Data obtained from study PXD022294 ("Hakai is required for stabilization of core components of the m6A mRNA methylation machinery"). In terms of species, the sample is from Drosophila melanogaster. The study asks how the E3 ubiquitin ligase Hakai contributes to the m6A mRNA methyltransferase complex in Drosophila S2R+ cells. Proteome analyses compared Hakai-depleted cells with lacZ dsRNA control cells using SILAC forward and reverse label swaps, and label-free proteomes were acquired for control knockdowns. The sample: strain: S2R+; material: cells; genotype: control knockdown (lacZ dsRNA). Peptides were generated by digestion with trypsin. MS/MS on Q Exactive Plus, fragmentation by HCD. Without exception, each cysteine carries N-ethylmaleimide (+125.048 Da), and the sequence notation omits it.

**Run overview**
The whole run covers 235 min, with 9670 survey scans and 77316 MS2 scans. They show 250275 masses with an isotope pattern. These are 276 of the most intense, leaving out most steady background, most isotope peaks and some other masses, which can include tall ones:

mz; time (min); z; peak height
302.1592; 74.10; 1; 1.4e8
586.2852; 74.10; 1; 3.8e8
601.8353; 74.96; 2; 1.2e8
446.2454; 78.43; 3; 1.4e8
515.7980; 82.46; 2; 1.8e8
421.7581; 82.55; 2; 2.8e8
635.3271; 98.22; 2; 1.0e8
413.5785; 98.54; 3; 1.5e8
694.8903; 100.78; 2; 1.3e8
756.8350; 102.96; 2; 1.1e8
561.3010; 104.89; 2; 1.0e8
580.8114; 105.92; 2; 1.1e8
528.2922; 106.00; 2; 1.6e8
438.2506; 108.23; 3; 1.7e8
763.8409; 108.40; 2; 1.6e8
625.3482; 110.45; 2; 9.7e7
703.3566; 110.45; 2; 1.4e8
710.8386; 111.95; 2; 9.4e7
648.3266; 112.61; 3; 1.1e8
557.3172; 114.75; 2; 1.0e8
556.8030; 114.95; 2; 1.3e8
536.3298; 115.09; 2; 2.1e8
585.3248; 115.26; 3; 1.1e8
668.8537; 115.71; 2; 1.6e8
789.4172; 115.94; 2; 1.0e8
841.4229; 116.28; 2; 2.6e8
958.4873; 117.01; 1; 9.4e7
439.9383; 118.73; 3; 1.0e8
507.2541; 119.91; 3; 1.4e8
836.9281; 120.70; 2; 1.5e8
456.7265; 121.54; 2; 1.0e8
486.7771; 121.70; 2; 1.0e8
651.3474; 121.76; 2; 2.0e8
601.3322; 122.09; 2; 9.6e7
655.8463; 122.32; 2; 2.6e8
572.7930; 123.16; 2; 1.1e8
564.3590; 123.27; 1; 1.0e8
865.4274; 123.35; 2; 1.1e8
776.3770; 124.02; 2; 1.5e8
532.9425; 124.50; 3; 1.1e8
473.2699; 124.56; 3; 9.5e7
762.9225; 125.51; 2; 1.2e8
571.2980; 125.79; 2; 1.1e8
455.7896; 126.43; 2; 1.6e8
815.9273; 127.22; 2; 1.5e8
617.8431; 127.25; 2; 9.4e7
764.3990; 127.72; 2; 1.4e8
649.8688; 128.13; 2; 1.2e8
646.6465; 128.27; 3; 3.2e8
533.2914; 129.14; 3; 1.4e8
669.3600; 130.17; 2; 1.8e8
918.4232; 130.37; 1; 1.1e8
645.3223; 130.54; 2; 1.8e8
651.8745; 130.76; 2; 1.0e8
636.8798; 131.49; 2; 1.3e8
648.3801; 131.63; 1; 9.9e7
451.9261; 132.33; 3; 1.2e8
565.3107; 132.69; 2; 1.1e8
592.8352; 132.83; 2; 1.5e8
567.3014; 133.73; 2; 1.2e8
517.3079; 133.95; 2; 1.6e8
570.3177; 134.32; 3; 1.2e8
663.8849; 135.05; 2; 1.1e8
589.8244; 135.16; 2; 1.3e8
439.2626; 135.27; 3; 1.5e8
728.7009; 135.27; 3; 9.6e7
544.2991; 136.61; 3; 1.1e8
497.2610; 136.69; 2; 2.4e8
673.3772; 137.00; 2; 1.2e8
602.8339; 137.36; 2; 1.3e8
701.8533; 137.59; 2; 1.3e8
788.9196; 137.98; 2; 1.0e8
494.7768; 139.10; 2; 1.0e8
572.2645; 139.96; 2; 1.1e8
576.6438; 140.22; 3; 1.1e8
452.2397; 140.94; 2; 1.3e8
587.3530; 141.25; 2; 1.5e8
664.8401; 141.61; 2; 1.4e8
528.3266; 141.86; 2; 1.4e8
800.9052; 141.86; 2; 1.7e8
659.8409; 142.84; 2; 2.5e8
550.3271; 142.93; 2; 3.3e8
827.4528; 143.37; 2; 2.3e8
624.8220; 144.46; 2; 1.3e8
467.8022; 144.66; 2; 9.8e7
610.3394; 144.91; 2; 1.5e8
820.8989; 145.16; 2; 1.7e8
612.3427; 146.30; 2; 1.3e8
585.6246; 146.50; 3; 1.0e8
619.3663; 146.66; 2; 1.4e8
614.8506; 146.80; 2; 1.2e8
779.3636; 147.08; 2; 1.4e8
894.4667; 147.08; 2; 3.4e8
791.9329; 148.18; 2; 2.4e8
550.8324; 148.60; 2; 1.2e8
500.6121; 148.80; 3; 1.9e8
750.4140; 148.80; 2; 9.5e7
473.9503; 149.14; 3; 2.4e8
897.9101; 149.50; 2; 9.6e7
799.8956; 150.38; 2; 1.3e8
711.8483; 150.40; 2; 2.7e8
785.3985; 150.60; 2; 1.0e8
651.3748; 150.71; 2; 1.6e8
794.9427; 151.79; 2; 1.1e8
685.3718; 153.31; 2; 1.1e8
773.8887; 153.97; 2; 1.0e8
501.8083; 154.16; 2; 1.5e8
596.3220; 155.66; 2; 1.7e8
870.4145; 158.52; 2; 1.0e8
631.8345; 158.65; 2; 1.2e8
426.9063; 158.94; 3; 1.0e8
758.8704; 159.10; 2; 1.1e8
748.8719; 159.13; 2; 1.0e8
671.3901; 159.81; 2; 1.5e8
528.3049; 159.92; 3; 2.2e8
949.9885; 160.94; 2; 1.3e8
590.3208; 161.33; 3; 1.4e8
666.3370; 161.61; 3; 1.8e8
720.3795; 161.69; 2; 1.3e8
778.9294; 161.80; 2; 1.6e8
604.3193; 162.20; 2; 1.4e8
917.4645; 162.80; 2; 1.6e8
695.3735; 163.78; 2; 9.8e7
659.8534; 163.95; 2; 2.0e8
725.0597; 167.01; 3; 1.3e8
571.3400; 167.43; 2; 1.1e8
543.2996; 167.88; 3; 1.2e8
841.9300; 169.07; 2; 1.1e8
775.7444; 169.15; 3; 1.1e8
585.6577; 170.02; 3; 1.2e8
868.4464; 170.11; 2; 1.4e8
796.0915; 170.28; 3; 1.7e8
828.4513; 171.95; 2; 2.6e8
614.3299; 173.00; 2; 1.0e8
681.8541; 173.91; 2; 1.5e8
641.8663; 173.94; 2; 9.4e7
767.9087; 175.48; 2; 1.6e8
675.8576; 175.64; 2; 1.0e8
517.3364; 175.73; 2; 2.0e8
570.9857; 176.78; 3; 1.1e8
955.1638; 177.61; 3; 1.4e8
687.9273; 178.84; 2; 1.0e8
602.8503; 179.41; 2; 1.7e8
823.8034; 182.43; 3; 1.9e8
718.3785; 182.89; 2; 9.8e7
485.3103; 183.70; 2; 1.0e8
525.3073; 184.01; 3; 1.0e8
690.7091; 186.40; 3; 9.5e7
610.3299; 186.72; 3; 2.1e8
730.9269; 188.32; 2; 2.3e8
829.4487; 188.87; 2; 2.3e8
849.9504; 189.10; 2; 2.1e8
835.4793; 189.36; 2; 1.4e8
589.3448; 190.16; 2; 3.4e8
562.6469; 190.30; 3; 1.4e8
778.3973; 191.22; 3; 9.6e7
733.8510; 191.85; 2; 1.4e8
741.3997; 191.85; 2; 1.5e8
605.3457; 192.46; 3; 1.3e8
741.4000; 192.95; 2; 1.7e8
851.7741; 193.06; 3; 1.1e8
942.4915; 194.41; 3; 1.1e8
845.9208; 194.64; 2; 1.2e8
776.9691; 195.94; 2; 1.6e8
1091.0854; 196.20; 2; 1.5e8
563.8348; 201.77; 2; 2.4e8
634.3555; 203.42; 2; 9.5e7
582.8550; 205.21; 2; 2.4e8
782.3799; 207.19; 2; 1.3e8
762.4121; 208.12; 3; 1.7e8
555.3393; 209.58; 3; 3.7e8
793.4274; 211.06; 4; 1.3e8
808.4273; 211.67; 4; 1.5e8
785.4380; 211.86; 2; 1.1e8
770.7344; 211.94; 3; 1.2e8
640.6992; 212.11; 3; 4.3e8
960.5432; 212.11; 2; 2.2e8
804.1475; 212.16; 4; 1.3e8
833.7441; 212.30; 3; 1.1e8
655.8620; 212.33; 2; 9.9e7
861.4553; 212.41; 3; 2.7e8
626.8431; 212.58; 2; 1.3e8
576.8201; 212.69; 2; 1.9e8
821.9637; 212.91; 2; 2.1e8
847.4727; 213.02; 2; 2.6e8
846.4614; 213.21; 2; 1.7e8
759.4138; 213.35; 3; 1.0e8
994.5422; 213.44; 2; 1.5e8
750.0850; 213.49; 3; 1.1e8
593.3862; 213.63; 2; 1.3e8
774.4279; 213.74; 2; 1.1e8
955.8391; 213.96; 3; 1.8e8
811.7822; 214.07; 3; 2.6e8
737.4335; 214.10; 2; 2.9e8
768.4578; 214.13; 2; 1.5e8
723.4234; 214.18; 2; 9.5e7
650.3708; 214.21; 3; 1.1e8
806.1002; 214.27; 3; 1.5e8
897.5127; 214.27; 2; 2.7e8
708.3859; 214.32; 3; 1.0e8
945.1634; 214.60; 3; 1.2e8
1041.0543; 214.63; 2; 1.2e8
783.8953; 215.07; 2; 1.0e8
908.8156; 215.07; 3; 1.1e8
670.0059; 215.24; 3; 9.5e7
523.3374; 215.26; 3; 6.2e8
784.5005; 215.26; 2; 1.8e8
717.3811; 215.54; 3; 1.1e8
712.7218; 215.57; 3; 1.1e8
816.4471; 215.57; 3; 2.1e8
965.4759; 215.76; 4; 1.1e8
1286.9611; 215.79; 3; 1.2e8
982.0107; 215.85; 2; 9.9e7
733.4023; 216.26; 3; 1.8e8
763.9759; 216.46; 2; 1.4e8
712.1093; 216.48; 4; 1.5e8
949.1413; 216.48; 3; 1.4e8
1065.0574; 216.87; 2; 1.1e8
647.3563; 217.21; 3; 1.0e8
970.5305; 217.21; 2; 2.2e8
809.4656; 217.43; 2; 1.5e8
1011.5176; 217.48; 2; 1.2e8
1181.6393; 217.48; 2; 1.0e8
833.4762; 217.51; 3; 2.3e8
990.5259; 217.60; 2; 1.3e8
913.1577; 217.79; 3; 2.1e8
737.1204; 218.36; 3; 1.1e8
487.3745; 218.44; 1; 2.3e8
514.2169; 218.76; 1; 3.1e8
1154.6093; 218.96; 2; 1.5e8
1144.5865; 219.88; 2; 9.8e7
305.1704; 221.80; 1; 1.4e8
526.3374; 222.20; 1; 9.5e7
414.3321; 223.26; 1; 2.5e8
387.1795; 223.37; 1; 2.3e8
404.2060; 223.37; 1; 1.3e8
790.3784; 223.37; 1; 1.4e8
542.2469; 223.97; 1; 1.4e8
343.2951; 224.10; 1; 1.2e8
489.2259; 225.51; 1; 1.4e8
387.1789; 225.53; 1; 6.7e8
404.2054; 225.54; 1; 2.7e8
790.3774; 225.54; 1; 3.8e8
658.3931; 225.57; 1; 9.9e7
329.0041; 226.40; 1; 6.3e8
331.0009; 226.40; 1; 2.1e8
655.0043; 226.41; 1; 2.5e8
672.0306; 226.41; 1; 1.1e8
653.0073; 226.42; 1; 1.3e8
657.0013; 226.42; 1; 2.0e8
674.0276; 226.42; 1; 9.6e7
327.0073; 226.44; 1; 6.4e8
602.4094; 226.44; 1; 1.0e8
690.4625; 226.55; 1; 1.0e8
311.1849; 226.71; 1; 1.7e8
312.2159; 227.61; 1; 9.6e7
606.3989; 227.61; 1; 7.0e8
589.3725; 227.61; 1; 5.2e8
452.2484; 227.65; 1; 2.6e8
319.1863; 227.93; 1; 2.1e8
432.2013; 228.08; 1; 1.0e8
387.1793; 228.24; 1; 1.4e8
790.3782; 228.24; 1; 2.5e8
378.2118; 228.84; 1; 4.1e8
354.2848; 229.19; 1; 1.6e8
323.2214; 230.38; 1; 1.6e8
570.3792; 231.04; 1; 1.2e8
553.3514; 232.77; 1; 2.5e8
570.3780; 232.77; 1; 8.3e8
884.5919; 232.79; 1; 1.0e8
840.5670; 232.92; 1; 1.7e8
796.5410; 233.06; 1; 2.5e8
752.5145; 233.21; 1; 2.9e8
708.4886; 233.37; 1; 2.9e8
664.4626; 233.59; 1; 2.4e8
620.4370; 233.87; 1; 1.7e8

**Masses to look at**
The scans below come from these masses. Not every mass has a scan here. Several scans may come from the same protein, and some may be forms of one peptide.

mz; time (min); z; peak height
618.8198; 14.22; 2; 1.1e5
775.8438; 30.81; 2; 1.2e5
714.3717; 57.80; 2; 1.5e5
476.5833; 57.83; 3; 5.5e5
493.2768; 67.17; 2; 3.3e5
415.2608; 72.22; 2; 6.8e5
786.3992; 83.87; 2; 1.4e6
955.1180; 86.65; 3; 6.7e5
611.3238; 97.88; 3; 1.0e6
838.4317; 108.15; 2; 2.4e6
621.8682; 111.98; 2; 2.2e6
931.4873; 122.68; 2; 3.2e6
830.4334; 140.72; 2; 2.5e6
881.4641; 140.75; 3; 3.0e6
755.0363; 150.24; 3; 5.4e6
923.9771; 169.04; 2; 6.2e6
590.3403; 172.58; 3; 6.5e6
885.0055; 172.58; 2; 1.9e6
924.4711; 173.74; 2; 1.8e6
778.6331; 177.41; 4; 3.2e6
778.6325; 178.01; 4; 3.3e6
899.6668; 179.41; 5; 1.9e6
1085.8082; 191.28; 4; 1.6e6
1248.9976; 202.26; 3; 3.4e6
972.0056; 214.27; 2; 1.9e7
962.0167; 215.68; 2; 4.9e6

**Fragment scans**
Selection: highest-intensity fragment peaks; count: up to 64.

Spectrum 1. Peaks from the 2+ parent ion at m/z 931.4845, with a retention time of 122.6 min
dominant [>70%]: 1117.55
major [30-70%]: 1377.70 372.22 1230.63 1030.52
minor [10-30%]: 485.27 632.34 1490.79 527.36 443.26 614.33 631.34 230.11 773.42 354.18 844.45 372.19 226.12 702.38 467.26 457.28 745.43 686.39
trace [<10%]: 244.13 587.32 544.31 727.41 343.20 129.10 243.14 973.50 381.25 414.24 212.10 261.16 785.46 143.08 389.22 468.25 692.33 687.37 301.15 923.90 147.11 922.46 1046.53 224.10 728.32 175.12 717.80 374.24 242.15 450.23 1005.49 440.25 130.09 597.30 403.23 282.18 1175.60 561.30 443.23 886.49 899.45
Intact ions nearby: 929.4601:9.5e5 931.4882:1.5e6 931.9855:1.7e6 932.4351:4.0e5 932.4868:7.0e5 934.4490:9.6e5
Ion assignments: y_12 at 1117.55, y_14 at 1377.70, y_3 at 372.22, y_13 at 1230.63, y_11 at 1030.52, b_5 at 485.27, b_6 at 632.34, y_15 at 1490.79, y_4 at 443.26, b_6-H2O at 614.33, y_6 at 631.34, internal TQ at 230.11, y_8 at 773.42, b_4-H2O at 354.18, y_9 at 844.45, b_4 at 372.19, b_3-H2O at 226.12, y_7 at 702.38, b_5-H2O at 467.26, a_5 at 457.28, b_7 at 745.43, b_3 at 244.13, y_5 at 544.31, b_7-H2O at 727.41, internal TQL at 343.20, y_1-H2O at 129.10, y_10 at 973.50, internal ATQL at 414.24, internal TQ-H2O at 212.10, internal LF at 261.16, b_2 at 143.08, internal QLF at 389.22, b_5-NH3 at 468.25, internal ATQ at 301.15, y_1 at 147.11, internal QL at 242.15, y_1-NH3 at 130.09
ID: AATQLFISGEAAASTAPQK
Confidence in the match: 99%
Protein: Muscle-specific protein 300 kDa, isoform G (Msp300, M9MRJ4)

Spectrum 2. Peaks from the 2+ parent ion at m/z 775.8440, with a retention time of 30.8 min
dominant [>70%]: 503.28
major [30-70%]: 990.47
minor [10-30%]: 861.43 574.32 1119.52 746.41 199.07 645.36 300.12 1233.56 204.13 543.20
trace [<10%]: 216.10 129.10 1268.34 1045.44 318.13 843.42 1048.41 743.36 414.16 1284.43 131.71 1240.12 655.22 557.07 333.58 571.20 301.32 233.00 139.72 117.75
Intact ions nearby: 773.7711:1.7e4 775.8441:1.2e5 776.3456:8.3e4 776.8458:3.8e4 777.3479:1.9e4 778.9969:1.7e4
Ion assignments: y_5 at 503.28, y_10 at 990.47, y_9 at 861.43, y_6 at 574.32, y_11 at 1119.52, y_8 at 746.41, b_2-H2O at 199.07, y_7 at 645.36, b_3-H2O at 300.12, y_12 at 1233.56, y_2 at 204.13, b_5-H2O at 543.20, internal TN at 216.10, y_1-H2O at 129.10, b_3 at 318.13, y_9-H2O at 843.42, b_10 at 1048.41, b_4-H2O at 414.16
ID: ESTNEEDTAAPTTGK
Confidence in the match: 99%
Protein: Muscle-specific protein 300 kDa, isoform G (Msp300, M9MRJ4)

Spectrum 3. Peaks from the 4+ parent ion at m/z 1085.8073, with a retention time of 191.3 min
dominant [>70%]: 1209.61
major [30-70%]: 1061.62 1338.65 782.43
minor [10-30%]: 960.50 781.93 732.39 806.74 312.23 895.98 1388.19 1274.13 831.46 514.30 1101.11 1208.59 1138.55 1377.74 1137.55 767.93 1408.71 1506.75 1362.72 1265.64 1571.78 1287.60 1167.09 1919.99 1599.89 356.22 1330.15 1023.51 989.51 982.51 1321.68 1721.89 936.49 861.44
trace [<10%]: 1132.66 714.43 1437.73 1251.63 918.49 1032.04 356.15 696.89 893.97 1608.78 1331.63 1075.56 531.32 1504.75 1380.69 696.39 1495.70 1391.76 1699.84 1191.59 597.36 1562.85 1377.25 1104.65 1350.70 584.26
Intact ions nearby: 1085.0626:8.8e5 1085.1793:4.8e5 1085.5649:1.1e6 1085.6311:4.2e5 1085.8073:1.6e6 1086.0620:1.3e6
Ion assignments: y_21++ at 1209.61, y_9 at 1061.62, y_23++ at 1338.65, b_14++ isotope at 782.43, b_17++ at 960.50, b_14++ at 781.93, b_13++ at 732.39, y_21+++ at 806.74, b_3 at 312.23, b_16++ at 895.98, y_24++ at 1388.19, y_22++ at 1274.13, b_15++ at 831.46, b_32+++ at 1208.59, b_17 at 1919.99, y_23-NH3++ at 1330.15, y_17++ at 982.51, y_15 at 1721.89, y_15++ at 861.44, y_10 at 1132.66, y_6 at 714.43, y_25++ at 1437.73, y_18++ at 1032.04, internal EEP at 356.15, y_28-NH3++ at 1608.78, y_9++ at 531.32, b_6 at 597.36, b_14 at 1562.85, b_10 at 1104.65, b_24-NH3++ at 1350.70, internal PEEVE at 584.26
ID: VVIIDGKEHITEEVVEEPEEVEITEEETAPHINVNIVR selected as M+3
Confidence in the match: 90%
Protein: Muscle-specific protein 300 kDa, isoform G (Msp300, M9MRJ4)

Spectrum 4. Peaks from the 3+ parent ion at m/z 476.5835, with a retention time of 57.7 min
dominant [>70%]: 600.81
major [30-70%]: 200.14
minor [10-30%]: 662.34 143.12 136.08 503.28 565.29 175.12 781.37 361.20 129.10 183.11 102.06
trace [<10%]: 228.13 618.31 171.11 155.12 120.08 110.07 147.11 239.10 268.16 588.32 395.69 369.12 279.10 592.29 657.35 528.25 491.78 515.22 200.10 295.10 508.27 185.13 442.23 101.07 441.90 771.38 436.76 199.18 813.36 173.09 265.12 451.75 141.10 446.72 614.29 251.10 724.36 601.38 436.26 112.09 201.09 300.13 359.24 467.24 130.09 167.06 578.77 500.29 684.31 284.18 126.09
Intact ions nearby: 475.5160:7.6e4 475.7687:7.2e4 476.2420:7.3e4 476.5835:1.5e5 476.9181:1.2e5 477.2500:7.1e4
Ion assignments: y_10++ at 600.81, a_2 at 200.14, y_9++ at 565.29, y_1 at 175.12, imm(E) at 102.06, b_2 at 228.13, b_11-H2O++ at 618.31, y_10-NH3++ at 592.29, y_11++ at 657.35, y_8++ at 508.27, internal IQAE at 442.23, imm(Q) at 101.07, y_6-NH3 at 771.38, imm(R-NH3) at 112.09, internal ANN at 300.13
ID: NIANNIQAERER
Confidence in the match: 90%
Protein: Muscle-specific protein 300 kDa, isoform G (Msp300, M9MRJ4)

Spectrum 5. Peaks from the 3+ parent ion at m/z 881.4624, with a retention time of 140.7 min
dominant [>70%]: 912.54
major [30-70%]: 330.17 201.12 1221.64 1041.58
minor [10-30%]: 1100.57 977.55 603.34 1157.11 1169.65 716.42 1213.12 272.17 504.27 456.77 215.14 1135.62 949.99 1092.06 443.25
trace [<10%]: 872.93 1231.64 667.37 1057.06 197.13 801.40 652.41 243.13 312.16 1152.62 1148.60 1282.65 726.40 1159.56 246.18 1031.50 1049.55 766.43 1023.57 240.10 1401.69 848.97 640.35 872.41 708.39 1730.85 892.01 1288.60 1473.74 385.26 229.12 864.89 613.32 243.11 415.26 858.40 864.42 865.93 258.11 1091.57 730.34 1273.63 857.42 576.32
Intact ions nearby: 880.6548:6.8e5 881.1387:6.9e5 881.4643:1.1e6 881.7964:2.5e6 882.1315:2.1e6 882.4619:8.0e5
Ion assignments: y_8 at 912.54, b_3 at 330.17, b_2 at 201.12, y_21++ at 1221.64, y_9 at 1041.58, y_19++ at 1100.57, y_5 at 603.34, y_20++ at 1157.11, y_10 at 1169.65, y_6 at 716.42, y_21-NH3++ at 1213.12, y_4 at 504.27, y_8++ at 456.77, internal TI at 215.14, y_16++ at 949.99, y_19-NH3++ at 1092.06, b_4 at 443.25, b_11 at 1231.64, internal PVIVEE at 667.37, y_18++ at 1057.06, internal PV at 197.13, b_14++ at 801.40, internal EI at 243.13, b_3-H2O at 312.16, y_10-NH3 at 1152.62, y_20-NH3++ at 1148.60, b_7-H2O at 726.40, y_2 at 246.18, y_9-H2O at 1023.57, internal QE-H2O at 240.10, y_11-H2O++ at 640.35, b_15 at 1730.85, b_13 at 1473.74, internal VE at 229.12, b_6-H2O at 613.32, internal NQ at 243.11, a_4 at 415.26, b_15++ at 865.93, internal QE at 258.11, y_19-H2O++ at 1091.57, b_15-NH3++ at 857.42, y_10-H2O++ at 576.32
ID: TVEISTIKTEENQQEPVIVEEVK
Confidence in the match: 99%
Protein: Muscle-specific protein 300 kDa, isoform G (Msp300, M9MRJ4)

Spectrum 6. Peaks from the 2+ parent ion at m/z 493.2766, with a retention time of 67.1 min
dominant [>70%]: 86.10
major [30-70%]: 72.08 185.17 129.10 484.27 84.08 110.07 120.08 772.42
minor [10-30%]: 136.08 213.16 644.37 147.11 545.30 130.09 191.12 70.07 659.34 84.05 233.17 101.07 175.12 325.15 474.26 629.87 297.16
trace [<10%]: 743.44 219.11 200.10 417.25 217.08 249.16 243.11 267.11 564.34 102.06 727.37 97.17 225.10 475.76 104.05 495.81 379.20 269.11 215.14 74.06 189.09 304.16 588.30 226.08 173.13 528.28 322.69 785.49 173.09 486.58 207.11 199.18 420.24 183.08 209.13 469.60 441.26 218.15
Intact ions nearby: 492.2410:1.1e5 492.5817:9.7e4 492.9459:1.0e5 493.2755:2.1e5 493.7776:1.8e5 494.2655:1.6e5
Ion assignments: imm(L/I) at 86.10, imm(V) at 72.08, p-H2O++ at 484.27, y_5 at 644.37, y_4 at 545.30, imm(E-H2O) at 84.05, a_1 at 101.07, y_1 at 175.12, b_3-NH3 at 325.15, y_6 at 743.44, y_3 at 417.25, b_2 at 243.11, imm(E) at 102.06, b_2-H2O at 225.10, y_2 at 304.16, b_2-NH3 at 226.08, y_4-NH3 at 528.28, y_5++ at 322.69, y_7-H2O++ at 420.24
ID: QNVVQLER
Confidence in the match: 99%
Protein: Muscle-specific protein 300 kDa, isoform G (Msp300, M9MRJ4)
Likely also present: VIIANPETK, charge 2, m/z 492.79; its peaks: y_1 at 147.11, b_2 at 213.16, y_4 at 474.26, y_5 at 588.30, y_6 at 659.34, y_7 at 772.42

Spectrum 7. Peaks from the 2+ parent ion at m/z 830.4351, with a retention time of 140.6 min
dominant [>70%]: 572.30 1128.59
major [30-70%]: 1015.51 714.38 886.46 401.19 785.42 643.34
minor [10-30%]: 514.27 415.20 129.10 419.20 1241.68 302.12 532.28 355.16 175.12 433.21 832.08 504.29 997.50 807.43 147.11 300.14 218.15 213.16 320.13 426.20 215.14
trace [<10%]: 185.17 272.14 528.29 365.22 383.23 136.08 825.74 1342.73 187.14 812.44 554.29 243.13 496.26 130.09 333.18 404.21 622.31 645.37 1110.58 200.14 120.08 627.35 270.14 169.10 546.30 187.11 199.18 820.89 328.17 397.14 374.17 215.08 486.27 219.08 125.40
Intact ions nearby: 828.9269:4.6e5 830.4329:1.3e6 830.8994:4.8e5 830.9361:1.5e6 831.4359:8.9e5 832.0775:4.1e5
Ion assignments: y_6 at 572.30, y_12 at 1128.59, y_11 at 1015.51, y_8 at 714.38, y_10 at 886.46, b_4-H2O at 401.19, y_9 at 785.42, y_7 at 643.34, b_5-H2O at 514.27, y_1-H2O at 129.10, b_4 at 419.20, y_13 at 1241.68, internal SMT-H2O at 302.12, b_5 at 532.28, internal PAAD at 355.16, internal SMTI at 433.21, a_5 at 504.29, y_11-H2O at 997.50, y_1 at 147.11, b_3-H2O at 300.14, y_2 at 218.15, internal SMT at 320.13, internal PAADA at 426.20, internal TI at 215.14, y_14 at 1342.73, internal TI-CO at 187.14, y_6-H2O at 554.29, internal IE at 243.13, y_1-NH3 at 130.09, y_3 at 333.18, y_4 at 404.21, b_6 at 645.37, y_12-H2O at 1110.58, y_2-H2O at 200.14, b_6-H2O at 627.35, b_2-H2O at 169.10, b_2 at 187.11, internal SM at 219.08
ID: VSMTIIETAAAPAADAK
Confidence in the match: 99%
Protein: Muscle-specific protein 300 kDa, isoform G (Msp300, M9MRJ4)

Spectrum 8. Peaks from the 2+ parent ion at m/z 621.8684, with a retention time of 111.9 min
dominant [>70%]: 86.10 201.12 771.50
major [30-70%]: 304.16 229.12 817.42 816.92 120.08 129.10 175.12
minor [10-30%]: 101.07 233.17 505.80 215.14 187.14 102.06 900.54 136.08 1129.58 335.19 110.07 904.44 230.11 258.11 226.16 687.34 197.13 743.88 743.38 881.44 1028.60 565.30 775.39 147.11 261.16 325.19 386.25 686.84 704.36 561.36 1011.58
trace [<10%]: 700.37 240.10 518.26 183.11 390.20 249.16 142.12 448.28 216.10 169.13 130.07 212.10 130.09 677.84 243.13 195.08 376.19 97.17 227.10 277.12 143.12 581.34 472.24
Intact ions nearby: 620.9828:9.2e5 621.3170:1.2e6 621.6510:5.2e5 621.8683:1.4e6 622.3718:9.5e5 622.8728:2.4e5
Ion assignments: imm(L/I) at 86.10, y_7 at 771.50, y_1-H2O at 129.10, imm(Q) at 101.07, y_9-H2O++ at 505.80, b_2 at 215.14, a_2 at 187.14, imm(E) at 102.06, y_8 at 900.54, y_3 at 335.19, b_2-H2O at 197.13, y_9 at 1028.60, y_1 at 147.11, b_3-H2O at 325.19, y_7++ at 386.25, y_5 at 561.36, y_9-NH3 at 1011.58, y_4 at 448.28, y_1-NH3 at 130.09, b_4 at 472.24
ID: LTQEPILISTK
Confidence in the match: 99%
Protein: Muscle-specific protein 300 kDa, isoform G (Msp300, M9MRJ4)
Likely also present: VEFIENPKEASVVDER, charge 3, m/z 620.98; its peaks: y_1 at 175.12, b_2 at 229.12, y_2 at 304.16, b_3 at 376.19, y_4 at 518.26, y_6 at 704.36, y_7 at 775.39, y_8 at 904.44, y_10 at 1129.58

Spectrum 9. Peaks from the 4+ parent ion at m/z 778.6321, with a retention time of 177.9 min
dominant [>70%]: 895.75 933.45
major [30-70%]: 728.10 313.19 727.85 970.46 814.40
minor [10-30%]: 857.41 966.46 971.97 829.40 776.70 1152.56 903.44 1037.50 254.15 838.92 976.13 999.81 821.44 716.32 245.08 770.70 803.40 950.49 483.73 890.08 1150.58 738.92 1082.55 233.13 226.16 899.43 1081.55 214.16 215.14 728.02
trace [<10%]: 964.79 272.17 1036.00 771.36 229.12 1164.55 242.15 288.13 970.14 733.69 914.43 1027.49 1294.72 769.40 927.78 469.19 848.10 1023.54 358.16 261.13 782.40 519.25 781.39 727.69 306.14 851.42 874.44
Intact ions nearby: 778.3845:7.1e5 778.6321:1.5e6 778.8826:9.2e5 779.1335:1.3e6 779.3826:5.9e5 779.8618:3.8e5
Ion assignments: y_22+++ at 895.75, y_23+++ at 933.45, b_3 at 313.19, y_20+++ at 814.40, y_21+++ at 857.41, y_7 at 966.46, y_16++ at 971.97, y_6 at 829.40, y_19+++ at 776.70, y_15++ at 903.44, y_8 at 1037.50, y_14++ at 838.92, y_24+++ at 976.13, y_25+++ at 999.81, y_5 at 716.32, internal DE at 245.08, y_13++ at 803.40, y_7++ at 483.73, y_9 at 1150.58, internal QL-CO at 214.16, y_17++ at 1036.00, internal LD at 229.12, y_19++ at 1164.55, internal QL at 242.15, y_18+++ at 733.69, y_17-NH3++ at 1027.49, internal LDE at 358.16, y_8++ at 519.25
ID: LAQLDELEQQHEAAQQQLAHLCQNAR selected as M+1
Confidence in the match: 99%
Protein: Muscle-specific protein 300 kDa, isoform G (Msp300, M9MRJ4)

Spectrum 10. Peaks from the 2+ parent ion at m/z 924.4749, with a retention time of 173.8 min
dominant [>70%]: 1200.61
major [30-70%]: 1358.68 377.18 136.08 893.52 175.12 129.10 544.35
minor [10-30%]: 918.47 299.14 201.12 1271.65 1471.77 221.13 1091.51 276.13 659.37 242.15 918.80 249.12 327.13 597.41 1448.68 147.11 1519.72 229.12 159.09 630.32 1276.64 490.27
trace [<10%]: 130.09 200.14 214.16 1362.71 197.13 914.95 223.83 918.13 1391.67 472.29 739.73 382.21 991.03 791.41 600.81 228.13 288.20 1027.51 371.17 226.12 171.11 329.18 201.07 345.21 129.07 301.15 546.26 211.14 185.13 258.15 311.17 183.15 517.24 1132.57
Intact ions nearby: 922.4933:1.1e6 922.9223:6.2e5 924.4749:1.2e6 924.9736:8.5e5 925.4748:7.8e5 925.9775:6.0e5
Ion assignments: y_12 at 1200.61, y_14 at 1358.68, b_3 at 377.18, y_1-H2O at 129.10, y_6 at 544.35, y_13 at 1271.65, y_15 at 1471.77, a_2 at 221.13, y_7 at 659.37, b_2 at 249.12, y_1 at 147.11, b_6-H2O at 630.32, b_4 at 490.27, y_1-NH3 at 130.09, y_16-H2O++ at 791.41, y_12++ at 600.81, internal AGV at 228.13, internal QIS at 329.18, internal QIS-H2O at 311.17
ID: TFQISAPSLEDN[Deamidated]GAGVLK
Confidence in the match: 90%
Protein: Muscle-specific protein 300 kDa, isoform G (Msp300, M9MRJ4)

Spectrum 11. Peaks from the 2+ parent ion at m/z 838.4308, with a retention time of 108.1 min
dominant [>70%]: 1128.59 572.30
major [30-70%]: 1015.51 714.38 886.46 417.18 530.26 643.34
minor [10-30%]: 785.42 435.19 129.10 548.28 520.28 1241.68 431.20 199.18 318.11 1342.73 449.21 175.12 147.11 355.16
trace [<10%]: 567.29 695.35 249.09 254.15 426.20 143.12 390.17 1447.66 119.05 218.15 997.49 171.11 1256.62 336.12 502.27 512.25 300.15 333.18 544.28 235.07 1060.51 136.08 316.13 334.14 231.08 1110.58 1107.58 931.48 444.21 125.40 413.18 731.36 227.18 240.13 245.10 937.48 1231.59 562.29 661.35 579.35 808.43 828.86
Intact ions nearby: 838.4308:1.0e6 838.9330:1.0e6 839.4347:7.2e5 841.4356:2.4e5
Against scan 7, this peptide measures about 15.99 Da heavier. Shared peaks include scan 7's y_7, y_8, y_9, y_10, y_11, y_12, y_13 and y_14. Moved by the same mass: scan 7's b_4 to 435.19, b_5 to 548.28, b_6 to 661.35.
Ion assignments: y_12 at 1128.59, y_6 at 572.30, y_11 at 1015.51, y_8 at 714.38, y_10 at 886.46, b_4-H2O at 417.18, b_5-H2O at 530.26, y_7 at 643.34, y_9 at 785.42, b_4 at 435.19, y_1-H2O at 129.10, b_5 at 548.28, a_5 at 520.28, y_13 at 1241.68, internal II-CO at 199.18, internal SM[Oxidation]T-H2O at 318.11, y_14 at 1342.73, internal SM[Oxidation]TI at 449.21, y_1 at 147.11, internal PAAD at 355.16, internal M[Oxidation]T at 249.09, internal PAADA at 426.20, y_2 at 218.15, y_11-H2O at 997.49, internal SM[Oxidation]T at 336.12, y_3 at 333.18, internal SM[Oxidation] at 235.07, b_3-H2O at 316.13, b_3 at 334.14, internal M[Oxidation]T-H2O at 231.08, y_12-H2O at 1110.58, internal II at 227.18, internal AAP at 240.13, b_6 at 661.35
ID: VSM[Oxidation]TIIETAAAPAADAK
Confidence in the match: 99%
Protein: Muscle-specific protein 300 kDa, isoform G (Msp300, M9MRJ4)

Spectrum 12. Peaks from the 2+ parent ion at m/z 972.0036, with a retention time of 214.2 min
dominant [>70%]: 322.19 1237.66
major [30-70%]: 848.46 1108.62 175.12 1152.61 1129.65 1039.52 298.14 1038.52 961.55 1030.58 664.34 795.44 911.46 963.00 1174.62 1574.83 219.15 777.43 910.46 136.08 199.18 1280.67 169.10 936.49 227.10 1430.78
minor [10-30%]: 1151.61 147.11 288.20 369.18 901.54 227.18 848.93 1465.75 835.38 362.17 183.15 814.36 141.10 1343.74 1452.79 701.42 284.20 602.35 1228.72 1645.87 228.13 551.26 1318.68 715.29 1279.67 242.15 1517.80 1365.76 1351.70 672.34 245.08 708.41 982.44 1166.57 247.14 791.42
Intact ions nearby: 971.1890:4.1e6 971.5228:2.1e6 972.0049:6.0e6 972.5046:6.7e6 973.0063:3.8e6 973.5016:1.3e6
Ion assignments: y_10 at 1129.65, b_3 at 298.14, y_9 at 1030.58, p-H2O++ at 963.00, y_15 at 1574.83, b_2 at 169.10, y_18++ at 936.49, y_13 at 1430.78, y_1 at 147.11, b_4 at 369.18, y_8 at 901.54, b_9 at 814.36, a_2 at 141.10, y_12 at 1343.74, y_6 at 701.42, y_5 at 602.35, y_11 at 1228.72, y_16 at 1645.87, b_8 at 715.29, y_14 at 1517.80
ID: APEAGSSDVVESLVQDLVK
Confidence in the match: 99%
Protein: Muscle-specific protein 300 kDa, isoform G (Msp300, M9MRJ4)
Likely also present: FVDESKEFLAILNDFR, charge 2, m/z 972.00; its peaks: y_1 at 175.12, b_2 at 247.14, y_2 at 322.19, b_3 at 362.17, y_4 at 551.26, y_5 at 664.34, y_6 at 777.43, b_7 at 835.38, y_7 at 848.46, y_8 at 961.55, y_9 at 1108.62, b_10 at 1166.57, y_10 at 1237.66, b_11 at 1279.67, y_11 at 1365.76, y_12 at 1452.79

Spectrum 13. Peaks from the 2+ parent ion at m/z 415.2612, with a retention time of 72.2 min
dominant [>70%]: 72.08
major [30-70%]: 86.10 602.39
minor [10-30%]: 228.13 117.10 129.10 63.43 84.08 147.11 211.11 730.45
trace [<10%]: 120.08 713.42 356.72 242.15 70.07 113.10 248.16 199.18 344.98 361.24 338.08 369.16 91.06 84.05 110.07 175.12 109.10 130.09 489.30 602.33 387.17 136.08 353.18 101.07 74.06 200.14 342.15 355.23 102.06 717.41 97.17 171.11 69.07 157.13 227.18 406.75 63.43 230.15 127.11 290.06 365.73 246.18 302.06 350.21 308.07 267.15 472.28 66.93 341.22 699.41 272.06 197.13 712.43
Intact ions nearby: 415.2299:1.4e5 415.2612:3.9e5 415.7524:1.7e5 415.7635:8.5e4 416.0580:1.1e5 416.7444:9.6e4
Ion assignments: imm(V) at 72.08, imm(L/I) at 86.10, y_5 at 602.39, b_2 at 228.13, y_1-H2O at 129.10, imm(K-NH3) at 84.08, y_1 at 147.11, b_2-NH3 at 211.11, y_6 at 730.45, y_6-NH3 at 713.42, y_6-H2O++ at 356.72, internal QL at 242.15, y_2 at 248.16, y_3 at 361.24, imm(Q-NH3) at 84.05, y_1-NH3 at 130.09, y_4 at 489.30, imm(Q) at 101.07, imm(T) at 74.06, a_2 at 200.14, internal LQI at 355.23, p-NH3++ at 406.75, y_2-H2O at 230.15, y_6++ at 365.73, y_4-NH3 at 472.28, b_3 at 341.22, y_6-H2O at 712.43
ID: VQLQITK
Confidence in the match: 99%
Protein: Muscle-specific protein 300 kDa, isoform G (Msp300, M9MRJ4)

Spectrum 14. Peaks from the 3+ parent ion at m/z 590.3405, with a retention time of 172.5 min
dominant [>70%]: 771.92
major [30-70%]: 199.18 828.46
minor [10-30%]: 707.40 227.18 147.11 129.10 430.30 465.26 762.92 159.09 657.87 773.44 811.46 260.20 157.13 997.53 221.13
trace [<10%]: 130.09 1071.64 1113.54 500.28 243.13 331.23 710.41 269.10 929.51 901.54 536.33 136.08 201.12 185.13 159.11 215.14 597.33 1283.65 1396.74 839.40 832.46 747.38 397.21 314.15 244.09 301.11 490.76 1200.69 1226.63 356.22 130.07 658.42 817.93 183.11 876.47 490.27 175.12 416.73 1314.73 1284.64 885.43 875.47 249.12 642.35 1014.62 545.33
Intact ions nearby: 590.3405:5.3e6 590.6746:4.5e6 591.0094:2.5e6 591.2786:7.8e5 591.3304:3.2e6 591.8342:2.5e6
Ion assignments: y_14++ at 771.92, a_2 at 199.18, y_15++ at 828.46, y_13++ at 707.40, b_2 at 227.18, y_1 at 147.11, y_1-H2O at 129.10, y_4 at 430.30, y_14-H2O++ at 762.92, y_12++ at 657.87, y_7 at 773.44, y_2 at 260.20, y_1-NH3 at 130.09, y_10 at 1071.64, internal LE at 243.13, y_3 at 331.23, y_8 at 901.54, y_10++ at 536.33, internal LE-CO at 215.14, internal NE at 244.09, internal NEG at 301.11, y_11 at 1200.69, b_3 at 356.22, y_6 at 658.42, y_12 at 1314.73, y_9 at 1014.62, y_5 at 545.33
ID: ILEVNEGLKDLDVAIK
Confidence in the match: 99%
Protein: Muscle-specific protein 300 kDa, isoform G (Msp300, M9MRJ4)
Likely also present: ALWTLSIYSK, charge 2, m/z 591.33; its peaks: b_2 at 185.13, y_3 at 397.21, y_5 at 597.33, y_6 at 710.41, y_7 at 811.46, y_8 at 997.53

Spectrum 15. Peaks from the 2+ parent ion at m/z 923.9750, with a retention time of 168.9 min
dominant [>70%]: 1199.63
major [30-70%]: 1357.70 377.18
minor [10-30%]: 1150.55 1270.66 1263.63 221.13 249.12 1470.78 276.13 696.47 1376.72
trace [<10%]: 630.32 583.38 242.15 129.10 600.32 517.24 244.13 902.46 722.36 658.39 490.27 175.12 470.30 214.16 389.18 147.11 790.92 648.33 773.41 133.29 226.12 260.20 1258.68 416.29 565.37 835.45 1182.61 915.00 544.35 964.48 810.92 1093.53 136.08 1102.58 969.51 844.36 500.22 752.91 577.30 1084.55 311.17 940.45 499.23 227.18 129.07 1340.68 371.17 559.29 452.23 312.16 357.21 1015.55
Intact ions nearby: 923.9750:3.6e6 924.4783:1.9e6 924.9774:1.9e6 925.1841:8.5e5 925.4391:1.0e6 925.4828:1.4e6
Compared with scan 10, this peptide measures about 1.00 Da lighter. Recurring here: that scan's b_2, b_3, b_4, y_1 and y_6. Moved by the same mass, divided by the ion's charge: that scan's y_7 to 658.39, y_12 to 1199.63, y_12++ to 600.32, y_13 to 1270.66, y_14 to 1357.70.
Ion assignments: y_12 at 1199.63, y_14 at 1357.70, b_3 at 377.18, y_13 at 1270.66, a_2 at 221.13, b_2 at 249.12, y_15 at 1470.78, internal FQ at 276.13, b_6-H2O at 630.32, internal QI at 242.15, y_1-H2O at 129.10, y_12++ at 600.32, y_9 at 902.46, y_7 at 658.39, b_4 at 490.27, y_5-NH3 at 470.30, internal QI-CO at 214.16, y_1 at 147.11, y_16-H2O++ at 790.92, b_6 at 648.33, y_8 at 773.41, y_2 at 260.20, y_4 at 416.29, y_12-NH3 at 1182.61, y_6 at 544.35, y_11 at 1102.58, b_5 at 577.30, internal GA at 129.07, b_5-H2O at 559.29, y_10 at 1015.55
ID: TFQISAPSLEDNGAGVLK
Confidence in the match: 90%
Protein: Muscle-specific protein 300 kDa, isoform G (Msp300, M9MRJ4)

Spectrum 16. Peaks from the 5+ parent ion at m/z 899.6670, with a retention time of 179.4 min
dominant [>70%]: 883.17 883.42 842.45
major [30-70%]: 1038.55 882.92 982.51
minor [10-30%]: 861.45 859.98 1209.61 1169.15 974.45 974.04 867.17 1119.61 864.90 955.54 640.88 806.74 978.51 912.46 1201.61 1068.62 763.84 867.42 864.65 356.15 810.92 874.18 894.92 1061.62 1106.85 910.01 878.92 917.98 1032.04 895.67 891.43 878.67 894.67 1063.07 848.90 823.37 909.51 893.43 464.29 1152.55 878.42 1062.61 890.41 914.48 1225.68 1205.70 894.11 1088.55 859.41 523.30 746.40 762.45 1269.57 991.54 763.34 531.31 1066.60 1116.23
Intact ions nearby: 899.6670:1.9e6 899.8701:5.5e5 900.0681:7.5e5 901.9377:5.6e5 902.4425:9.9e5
Ion assignments: b_18++ at 1038.55, y_17++ at 982.51, y_15++ at 861.45, b_15++ at 859.98, y_21++ at 1209.61, b_17++ at 974.04, y_21+++ at 806.74, internal EEP at 356.15, y_14++ at 810.92, y_9 at 1061.62, b_16++ isotope at 910.01, y_16++ at 917.98, y_18++ at 1032.04, b_16++ at 909.51, y_20-NH3++ at 1152.55, y_13++ at 746.40, y_9++ at 531.31, y_29+++ at 1116.23
ID: RVVIIDGKEHITEEVVEEPEEVEITEEETAPHINVNIVR selected as M+1
Confidence in the match: 90%
Protein: Muscle-specific protein 300 kDa, isoform G (Msp300, M9MRJ4)

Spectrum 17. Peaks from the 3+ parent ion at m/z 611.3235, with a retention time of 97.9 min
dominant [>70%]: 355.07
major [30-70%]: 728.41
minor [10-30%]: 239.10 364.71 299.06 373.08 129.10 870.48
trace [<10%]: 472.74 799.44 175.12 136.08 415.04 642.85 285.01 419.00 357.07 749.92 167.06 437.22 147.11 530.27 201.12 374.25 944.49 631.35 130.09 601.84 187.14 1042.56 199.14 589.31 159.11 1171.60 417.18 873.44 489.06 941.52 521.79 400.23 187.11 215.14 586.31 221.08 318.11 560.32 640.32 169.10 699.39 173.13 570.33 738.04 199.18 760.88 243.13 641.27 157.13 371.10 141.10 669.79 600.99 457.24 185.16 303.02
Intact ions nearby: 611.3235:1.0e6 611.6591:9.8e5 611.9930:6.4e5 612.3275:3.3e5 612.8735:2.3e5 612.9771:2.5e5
Against scan 11, the neutral mass is about 156.10 Da heavier. Shifted by that mass: that scan's y_2 to 374.25 (y_3 here), y_6 to 728.41 (y_7 here), y_7 to 799.44 (y_8 here), y_8 to 870.48 (y_9 here), y_9 to 941.52 (y_10 here).
Ion assignments: y_7 at 728.41, y_7++ at 364.71, y_9 at 870.48, y_8 at 799.44, y_1 at 175.12, y_13++ at 642.85, y_15++ at 749.92, b_5-H2O at 530.27, y_3 at 374.25, y_6 at 631.35, y_11 at 1042.56, a_2 at 159.11, y_12 at 1171.60, b_4-H2O at 417.18, b_8-H2O at 873.44, y_10 at 941.52, y_11++ at 521.79, y_8++ at 400.23, b_2 at 187.11, y_12++ at 586.31, y_5 at 560.32, b_2-H2O at 169.10, y_14++ at 699.39
ID: VSM[Oxidation]TIIETAAAPAADAKR
Confidence in the match: 99%
Protein: Muscle-specific protein 300 kDa, isoform G (Msp300, M9MRJ4)

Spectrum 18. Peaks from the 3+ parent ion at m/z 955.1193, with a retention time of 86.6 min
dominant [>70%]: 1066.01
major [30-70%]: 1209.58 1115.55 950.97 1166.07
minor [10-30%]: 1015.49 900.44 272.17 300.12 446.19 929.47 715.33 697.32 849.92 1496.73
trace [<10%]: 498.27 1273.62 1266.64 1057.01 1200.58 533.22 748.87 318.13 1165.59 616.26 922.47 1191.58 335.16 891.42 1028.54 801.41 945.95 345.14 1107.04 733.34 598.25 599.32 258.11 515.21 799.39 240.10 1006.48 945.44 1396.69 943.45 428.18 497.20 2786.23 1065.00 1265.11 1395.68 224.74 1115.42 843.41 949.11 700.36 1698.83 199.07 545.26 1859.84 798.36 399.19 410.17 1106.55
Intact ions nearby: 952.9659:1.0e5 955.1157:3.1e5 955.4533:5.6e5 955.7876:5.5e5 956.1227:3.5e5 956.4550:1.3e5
Ion assignments: y_19++ at 1066.01, y_22++ at 1209.58, y_20++ at 1115.55, y_17++ at 950.97, y_21++ at 1166.07, y_18++ at 1015.49, y_16++ at 900.44, y_2 at 272.17, b_3-H2O at 300.12, b_4 at 446.19, y_8 at 929.47, b_7-H2O at 715.33, y_15++ at 849.92, y_13 at 1496.73, y_4 at 498.27, y_23++ at 1273.62, y_11 at 1266.64, y_19-H2O++ at 1057.01, y_22-H2O++ at 1200.58, b_5 at 533.22, y_13++ at 748.87, b_3 at 318.13, y_10 at 1165.59, b_6-H2O at 616.26, y_9 at 1028.54, y_7 at 801.41, internal SEQ at 345.14, y_20-NH3++ at 1107.04, b_7 at 733.34, y_5 at 599.32, internal EQ at 258.11, b_5-H2O at 515.21, y_14++ at 799.39, internal EQ-H2O at 240.10, y_18-H2O++ at 1006.48, y_12 isotope at 1396.69, b_4-H2O at 428.18, y_12 at 1395.68, p-H2O+++ at 949.11, y_6 at 700.36, y_15 at 1698.83, y_20-H2O++ at 1106.55
ID: TSEQSTVTETTTTTETHVQTTTPEPR
Confidence in the match: 99%
Protein: Muscle-specific protein 300 kDa, isoform G (Msp300, M9MRJ4)

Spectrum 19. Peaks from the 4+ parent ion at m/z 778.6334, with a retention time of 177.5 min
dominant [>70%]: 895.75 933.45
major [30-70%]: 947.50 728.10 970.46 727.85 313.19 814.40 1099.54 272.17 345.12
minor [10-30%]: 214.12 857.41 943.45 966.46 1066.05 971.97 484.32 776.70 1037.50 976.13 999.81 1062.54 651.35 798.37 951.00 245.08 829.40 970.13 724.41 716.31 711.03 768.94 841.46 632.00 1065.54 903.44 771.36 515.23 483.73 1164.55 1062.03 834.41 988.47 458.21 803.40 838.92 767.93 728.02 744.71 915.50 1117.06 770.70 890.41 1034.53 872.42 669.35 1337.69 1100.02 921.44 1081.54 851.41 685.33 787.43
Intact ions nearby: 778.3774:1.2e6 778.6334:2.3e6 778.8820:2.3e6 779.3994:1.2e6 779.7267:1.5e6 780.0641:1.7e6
Ion assignments: y_22+++ at 895.75, y_23+++ at 933.45, b_3 at 313.19, y_20+++ at 814.40, y_21+++ at 857.41, y_7 at 966.46, y_16++ at 971.97, y_19+++ at 776.70, y_8 at 1037.50, y_24+++ at 976.13, y_25+++ at 999.81, y_6 at 829.40, y_5 at 716.31, y_15++ at 903.44, y_7++ at 483.73, y_19++ at 1164.55, y_13++ at 803.40, y_14++ at 838.92, y_18++ at 1100.02
ID: LAQLDELEQQHEAAQQQLAHLCQNAR selected as M+1
Confidence in the match: 99%
Protein: Muscle-specific protein 300 kDa, isoform G (Msp300, M9MRJ4)

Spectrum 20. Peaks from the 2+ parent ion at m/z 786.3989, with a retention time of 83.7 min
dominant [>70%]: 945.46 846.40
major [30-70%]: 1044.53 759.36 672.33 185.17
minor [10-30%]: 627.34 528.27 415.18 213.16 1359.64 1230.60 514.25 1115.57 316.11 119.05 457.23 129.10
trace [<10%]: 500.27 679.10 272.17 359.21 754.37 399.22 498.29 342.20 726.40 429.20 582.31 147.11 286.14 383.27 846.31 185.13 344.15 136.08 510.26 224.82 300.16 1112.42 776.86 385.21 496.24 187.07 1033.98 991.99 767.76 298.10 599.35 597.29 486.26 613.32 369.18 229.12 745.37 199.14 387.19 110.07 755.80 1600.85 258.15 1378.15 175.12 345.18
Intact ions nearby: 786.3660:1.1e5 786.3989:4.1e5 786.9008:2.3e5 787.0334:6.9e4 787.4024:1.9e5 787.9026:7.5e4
Ion assignments: y_9 at 945.46, y_8 at 846.40, y_10 at 1044.53, y_7 at 759.36, y_6 at 672.33, a_2 at 185.17, b_6 at 627.34, b_5 at 528.27, internal VEDA at 415.18, b_2 at 213.16, y_13 at 1359.64, y_12 at 1230.60, y_10-NH3++ at 514.25, y_11 at 1115.57, internal EDA at 316.11, b_4 at 457.23, a_5 at 500.27, y_2 at 272.17, y_3 at 359.21, b_3 at 342.20, b_7 at 726.40, internal DAV at 286.14, internal VED at 344.15, b_5-H2O at 510.26, internal DAVV at 385.21, internal DA at 187.07, internal EDA-H2O at 298.10, internal VE at 229.12, internal VV at 199.14, y_1 at 175.12
ID: IVEDAVVSSPSESPR
Confidence in the match: 99%
Protein: Muscle-specific protein 300 kDa, isoform G (Msp300, M9MRJ4)

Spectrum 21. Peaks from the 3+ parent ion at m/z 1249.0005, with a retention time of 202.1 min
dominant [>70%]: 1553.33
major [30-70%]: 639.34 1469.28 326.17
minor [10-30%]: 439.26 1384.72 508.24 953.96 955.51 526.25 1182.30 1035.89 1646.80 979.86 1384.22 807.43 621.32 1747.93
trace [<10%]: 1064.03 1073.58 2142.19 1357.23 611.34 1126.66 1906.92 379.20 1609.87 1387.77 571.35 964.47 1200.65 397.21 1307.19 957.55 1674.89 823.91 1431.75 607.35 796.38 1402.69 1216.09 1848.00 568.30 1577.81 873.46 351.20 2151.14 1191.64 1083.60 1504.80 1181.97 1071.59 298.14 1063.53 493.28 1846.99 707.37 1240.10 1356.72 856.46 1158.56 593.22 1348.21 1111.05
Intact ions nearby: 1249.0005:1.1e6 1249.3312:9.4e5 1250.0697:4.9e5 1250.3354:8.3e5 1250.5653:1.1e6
Ion assignments: y_30++ at 1553.33, b_6 at 639.34, y_28++ at 1469.28, internal PVE at 326.17, internal PVEL at 439.26, b_5-H2O at 508.24, y_9 at 955.51, b_5 at 526.25, y_34+++ isotope at 1182.30, b_8 at 807.43, b_6-H2O at 621.32, y_17 at 1747.93, y_21 at 2142.19, y_26++ isotope at 1357.23, a_6 at 611.34, b_4-H2O at 379.20, y_31++ at 1609.87, y_5 at 571.35, b_4 at 397.21, y_25++ at 1307.19, internal PVELPA at 607.35, y_18 isotope at 1848.00, b_21-H2O at 2151.14, y_11 at 1191.64, y_29++ at 1504.80, y_34+++ at 1181.97, y_21++ at 1071.59, b_3 at 298.14, internal PAPQV at 493.28, y_18 at 1846.99, y_26++ at 1356.72, y_26-NH3++ at 1348.21
ID: EAPVELPAPQVDVEQPVVVATTSPVHVPTADVVEPK selected as M+1
Confidence in the match: 90%
Protein: Muscle-specific protein 300 kDa, isoform G (Msp300, M9MRJ4)

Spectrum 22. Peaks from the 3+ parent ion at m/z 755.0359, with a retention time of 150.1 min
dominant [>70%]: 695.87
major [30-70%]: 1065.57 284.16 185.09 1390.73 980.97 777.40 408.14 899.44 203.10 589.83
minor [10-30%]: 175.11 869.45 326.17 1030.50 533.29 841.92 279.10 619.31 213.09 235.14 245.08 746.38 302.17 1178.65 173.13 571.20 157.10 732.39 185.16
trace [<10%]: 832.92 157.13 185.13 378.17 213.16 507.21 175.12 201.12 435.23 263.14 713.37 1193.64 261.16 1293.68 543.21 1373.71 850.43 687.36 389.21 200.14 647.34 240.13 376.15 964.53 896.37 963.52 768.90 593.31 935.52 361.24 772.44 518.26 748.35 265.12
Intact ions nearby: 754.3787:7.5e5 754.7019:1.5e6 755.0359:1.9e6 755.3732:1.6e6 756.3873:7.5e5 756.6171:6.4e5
Ion assignments: y_12++ at 695.87, y_9 at 1065.57, b_3-H2O at 284.16, b_2-H2O at 185.09, y_12 at 1390.73, y_16++ at 980.97, y_13++ at 777.40, internal YDE at 408.14, y_15++ at 899.44, b_2 at 203.10, y_10++ at 589.83, a_2 at 175.11, y_7 at 869.45, internal PDL at 326.17, y_17++ at 1030.50, y_9++ at 533.29, y_14++ at 841.92, internal YD at 279.10, y_5 at 619.31, internal PD at 213.09, internal VY-CO at 235.14, internal DE at 245.08, b_3 at 302.17, y_10 at 1178.65, internal TV-CO at 173.13, internal YDEY at 571.20, y_6 at 732.39, y_14-H2O++ at 832.92, internal VYD at 378.17, internal VYDE at 507.21, internal TV at 201.12, y_7++ at 435.23, internal VY at 263.14, y_2 at 261.16, y_11 at 1293.68, y_12-NH3 at 1373.71, y_12-NH3++ at 687.36, y_3 at 389.21, y_11++ at 647.34, internal YPD at 376.15, y_13-NH3++ at 768.90, y_4 at 518.26
ID: TTVYDEYPDLPVHITEQNK selected as M+1
Confidence in the match: 99%
Protein: Muscle-specific protein 300 kDa, isoform G (Msp300, M9MRJ4)

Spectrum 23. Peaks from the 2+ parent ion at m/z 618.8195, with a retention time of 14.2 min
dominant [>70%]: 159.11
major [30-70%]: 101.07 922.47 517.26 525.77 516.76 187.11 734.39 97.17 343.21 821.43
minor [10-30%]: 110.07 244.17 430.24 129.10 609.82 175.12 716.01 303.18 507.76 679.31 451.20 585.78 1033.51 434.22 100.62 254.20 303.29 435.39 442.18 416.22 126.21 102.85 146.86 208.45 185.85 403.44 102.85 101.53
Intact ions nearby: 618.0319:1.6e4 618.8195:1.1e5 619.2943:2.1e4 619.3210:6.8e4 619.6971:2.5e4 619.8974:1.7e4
Ion assignments: a_2 at 159.11, imm(Q) at 101.07, y_8 at 922.47, y_9-NH3++ at 517.26, y_9++ at 525.77, y_9-H2O++ at 516.76, b_2 at 187.11, y_6 at 734.39, y_7 at 821.43, imm(H) at 110.07, y_2 at 244.17, y_1-H2O at 129.10, p-H2O++ at 609.82, y_9-NH3 at 1033.51, b_4 at 416.22
ID: SVQTSPQHQPK
Confidence in the match: 99%
Protein: Muscle-specific protein 300 kDa, isoform G (Msp300, M9MRJ4)

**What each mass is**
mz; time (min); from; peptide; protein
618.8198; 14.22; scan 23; SVQTSPQHQPK; Msp300
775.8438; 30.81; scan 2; ESTNEEDTAAPTTGK; Msp300
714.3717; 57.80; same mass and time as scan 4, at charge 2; NIANNIQAERER; Msp300
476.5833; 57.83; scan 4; NIANNIQAERER; Msp300
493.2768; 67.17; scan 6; QNVVQLER; Msp300
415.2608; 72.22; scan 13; VQLQITK; Msp300
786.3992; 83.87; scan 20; IVEDAVVSSPSESPR; Msp300
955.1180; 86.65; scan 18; TSEQSTVTETTTTTETHVQTTTPEPR; Msp300
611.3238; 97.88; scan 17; VSM[Oxidation]TIIETAAAPAADAKR; Msp300
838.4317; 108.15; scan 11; VSM[Oxidation]TIIETAAAPAADAK; Msp300
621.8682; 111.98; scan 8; LTQEPILISTK; Msp300
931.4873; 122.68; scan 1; AATQLFISGEAAASTAPQK; Msp300
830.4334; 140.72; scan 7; VSMTIIETAAAPAADAK; Msp300
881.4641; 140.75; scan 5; TVEISTIKTEENQQEPVIVEEVK; Msp300
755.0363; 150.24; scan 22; TTVYDEYPDLPVHITEQNK selected as M+1; Msp300
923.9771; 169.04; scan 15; TFQISAPSLEDNGAGVLK; Msp300
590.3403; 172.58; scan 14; ILEVNEGLKDLDVAIK; Msp300
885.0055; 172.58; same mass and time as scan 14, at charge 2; ILEVNEGLKDLDVAIK; Msp300
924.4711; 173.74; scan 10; TFQISAPSLEDN[Deamidated]GAGVLK; Msp300
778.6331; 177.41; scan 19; LAQLDELEQQHEAAQQQLAHLCQNAR selected as M+1; Msp300
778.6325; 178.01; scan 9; LAQLDELEQQHEAAQQQLAHLCQNAR selected as M+1; Msp300
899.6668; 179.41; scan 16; RVVIIDGKEHITEEVVEEPEEVEITEEETAPHINVNIVR selected as M+1; Msp300
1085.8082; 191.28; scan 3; VVIIDGKEHITEEVVEEPEEVEITEEETAPHINVNIVR selected as M+3; Msp300
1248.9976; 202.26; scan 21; EAPVELPAPQVDVEQPVVVATTSPVHVPTADVVEPK selected as M+1; Msp300
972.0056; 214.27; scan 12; APEAGSSDVVESLVQDLVK; Msp300
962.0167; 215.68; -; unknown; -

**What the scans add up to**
- Scans 1, 2, 3, 4, 5, 6, 7, 8, 9, 10, 11, 12, 13, 14, 15, 16, 17, 18, 19, 20, 21, 22 and 23: 20 peptides of Muscle-specific protein 300 kDa, isoform G (Msp300, M9MRJ4). These scans cover residues 10092-10130, 10210-10245, 10448-10470, 10516-10552, 10558-10590, 10666-10680, 10724-10734, 10825-10843, 10853-10878, 11049-11074, 11158-11168, 11211-11226, 11286-11293, 11371-11396 and 11420-11431 of its 13540 residues.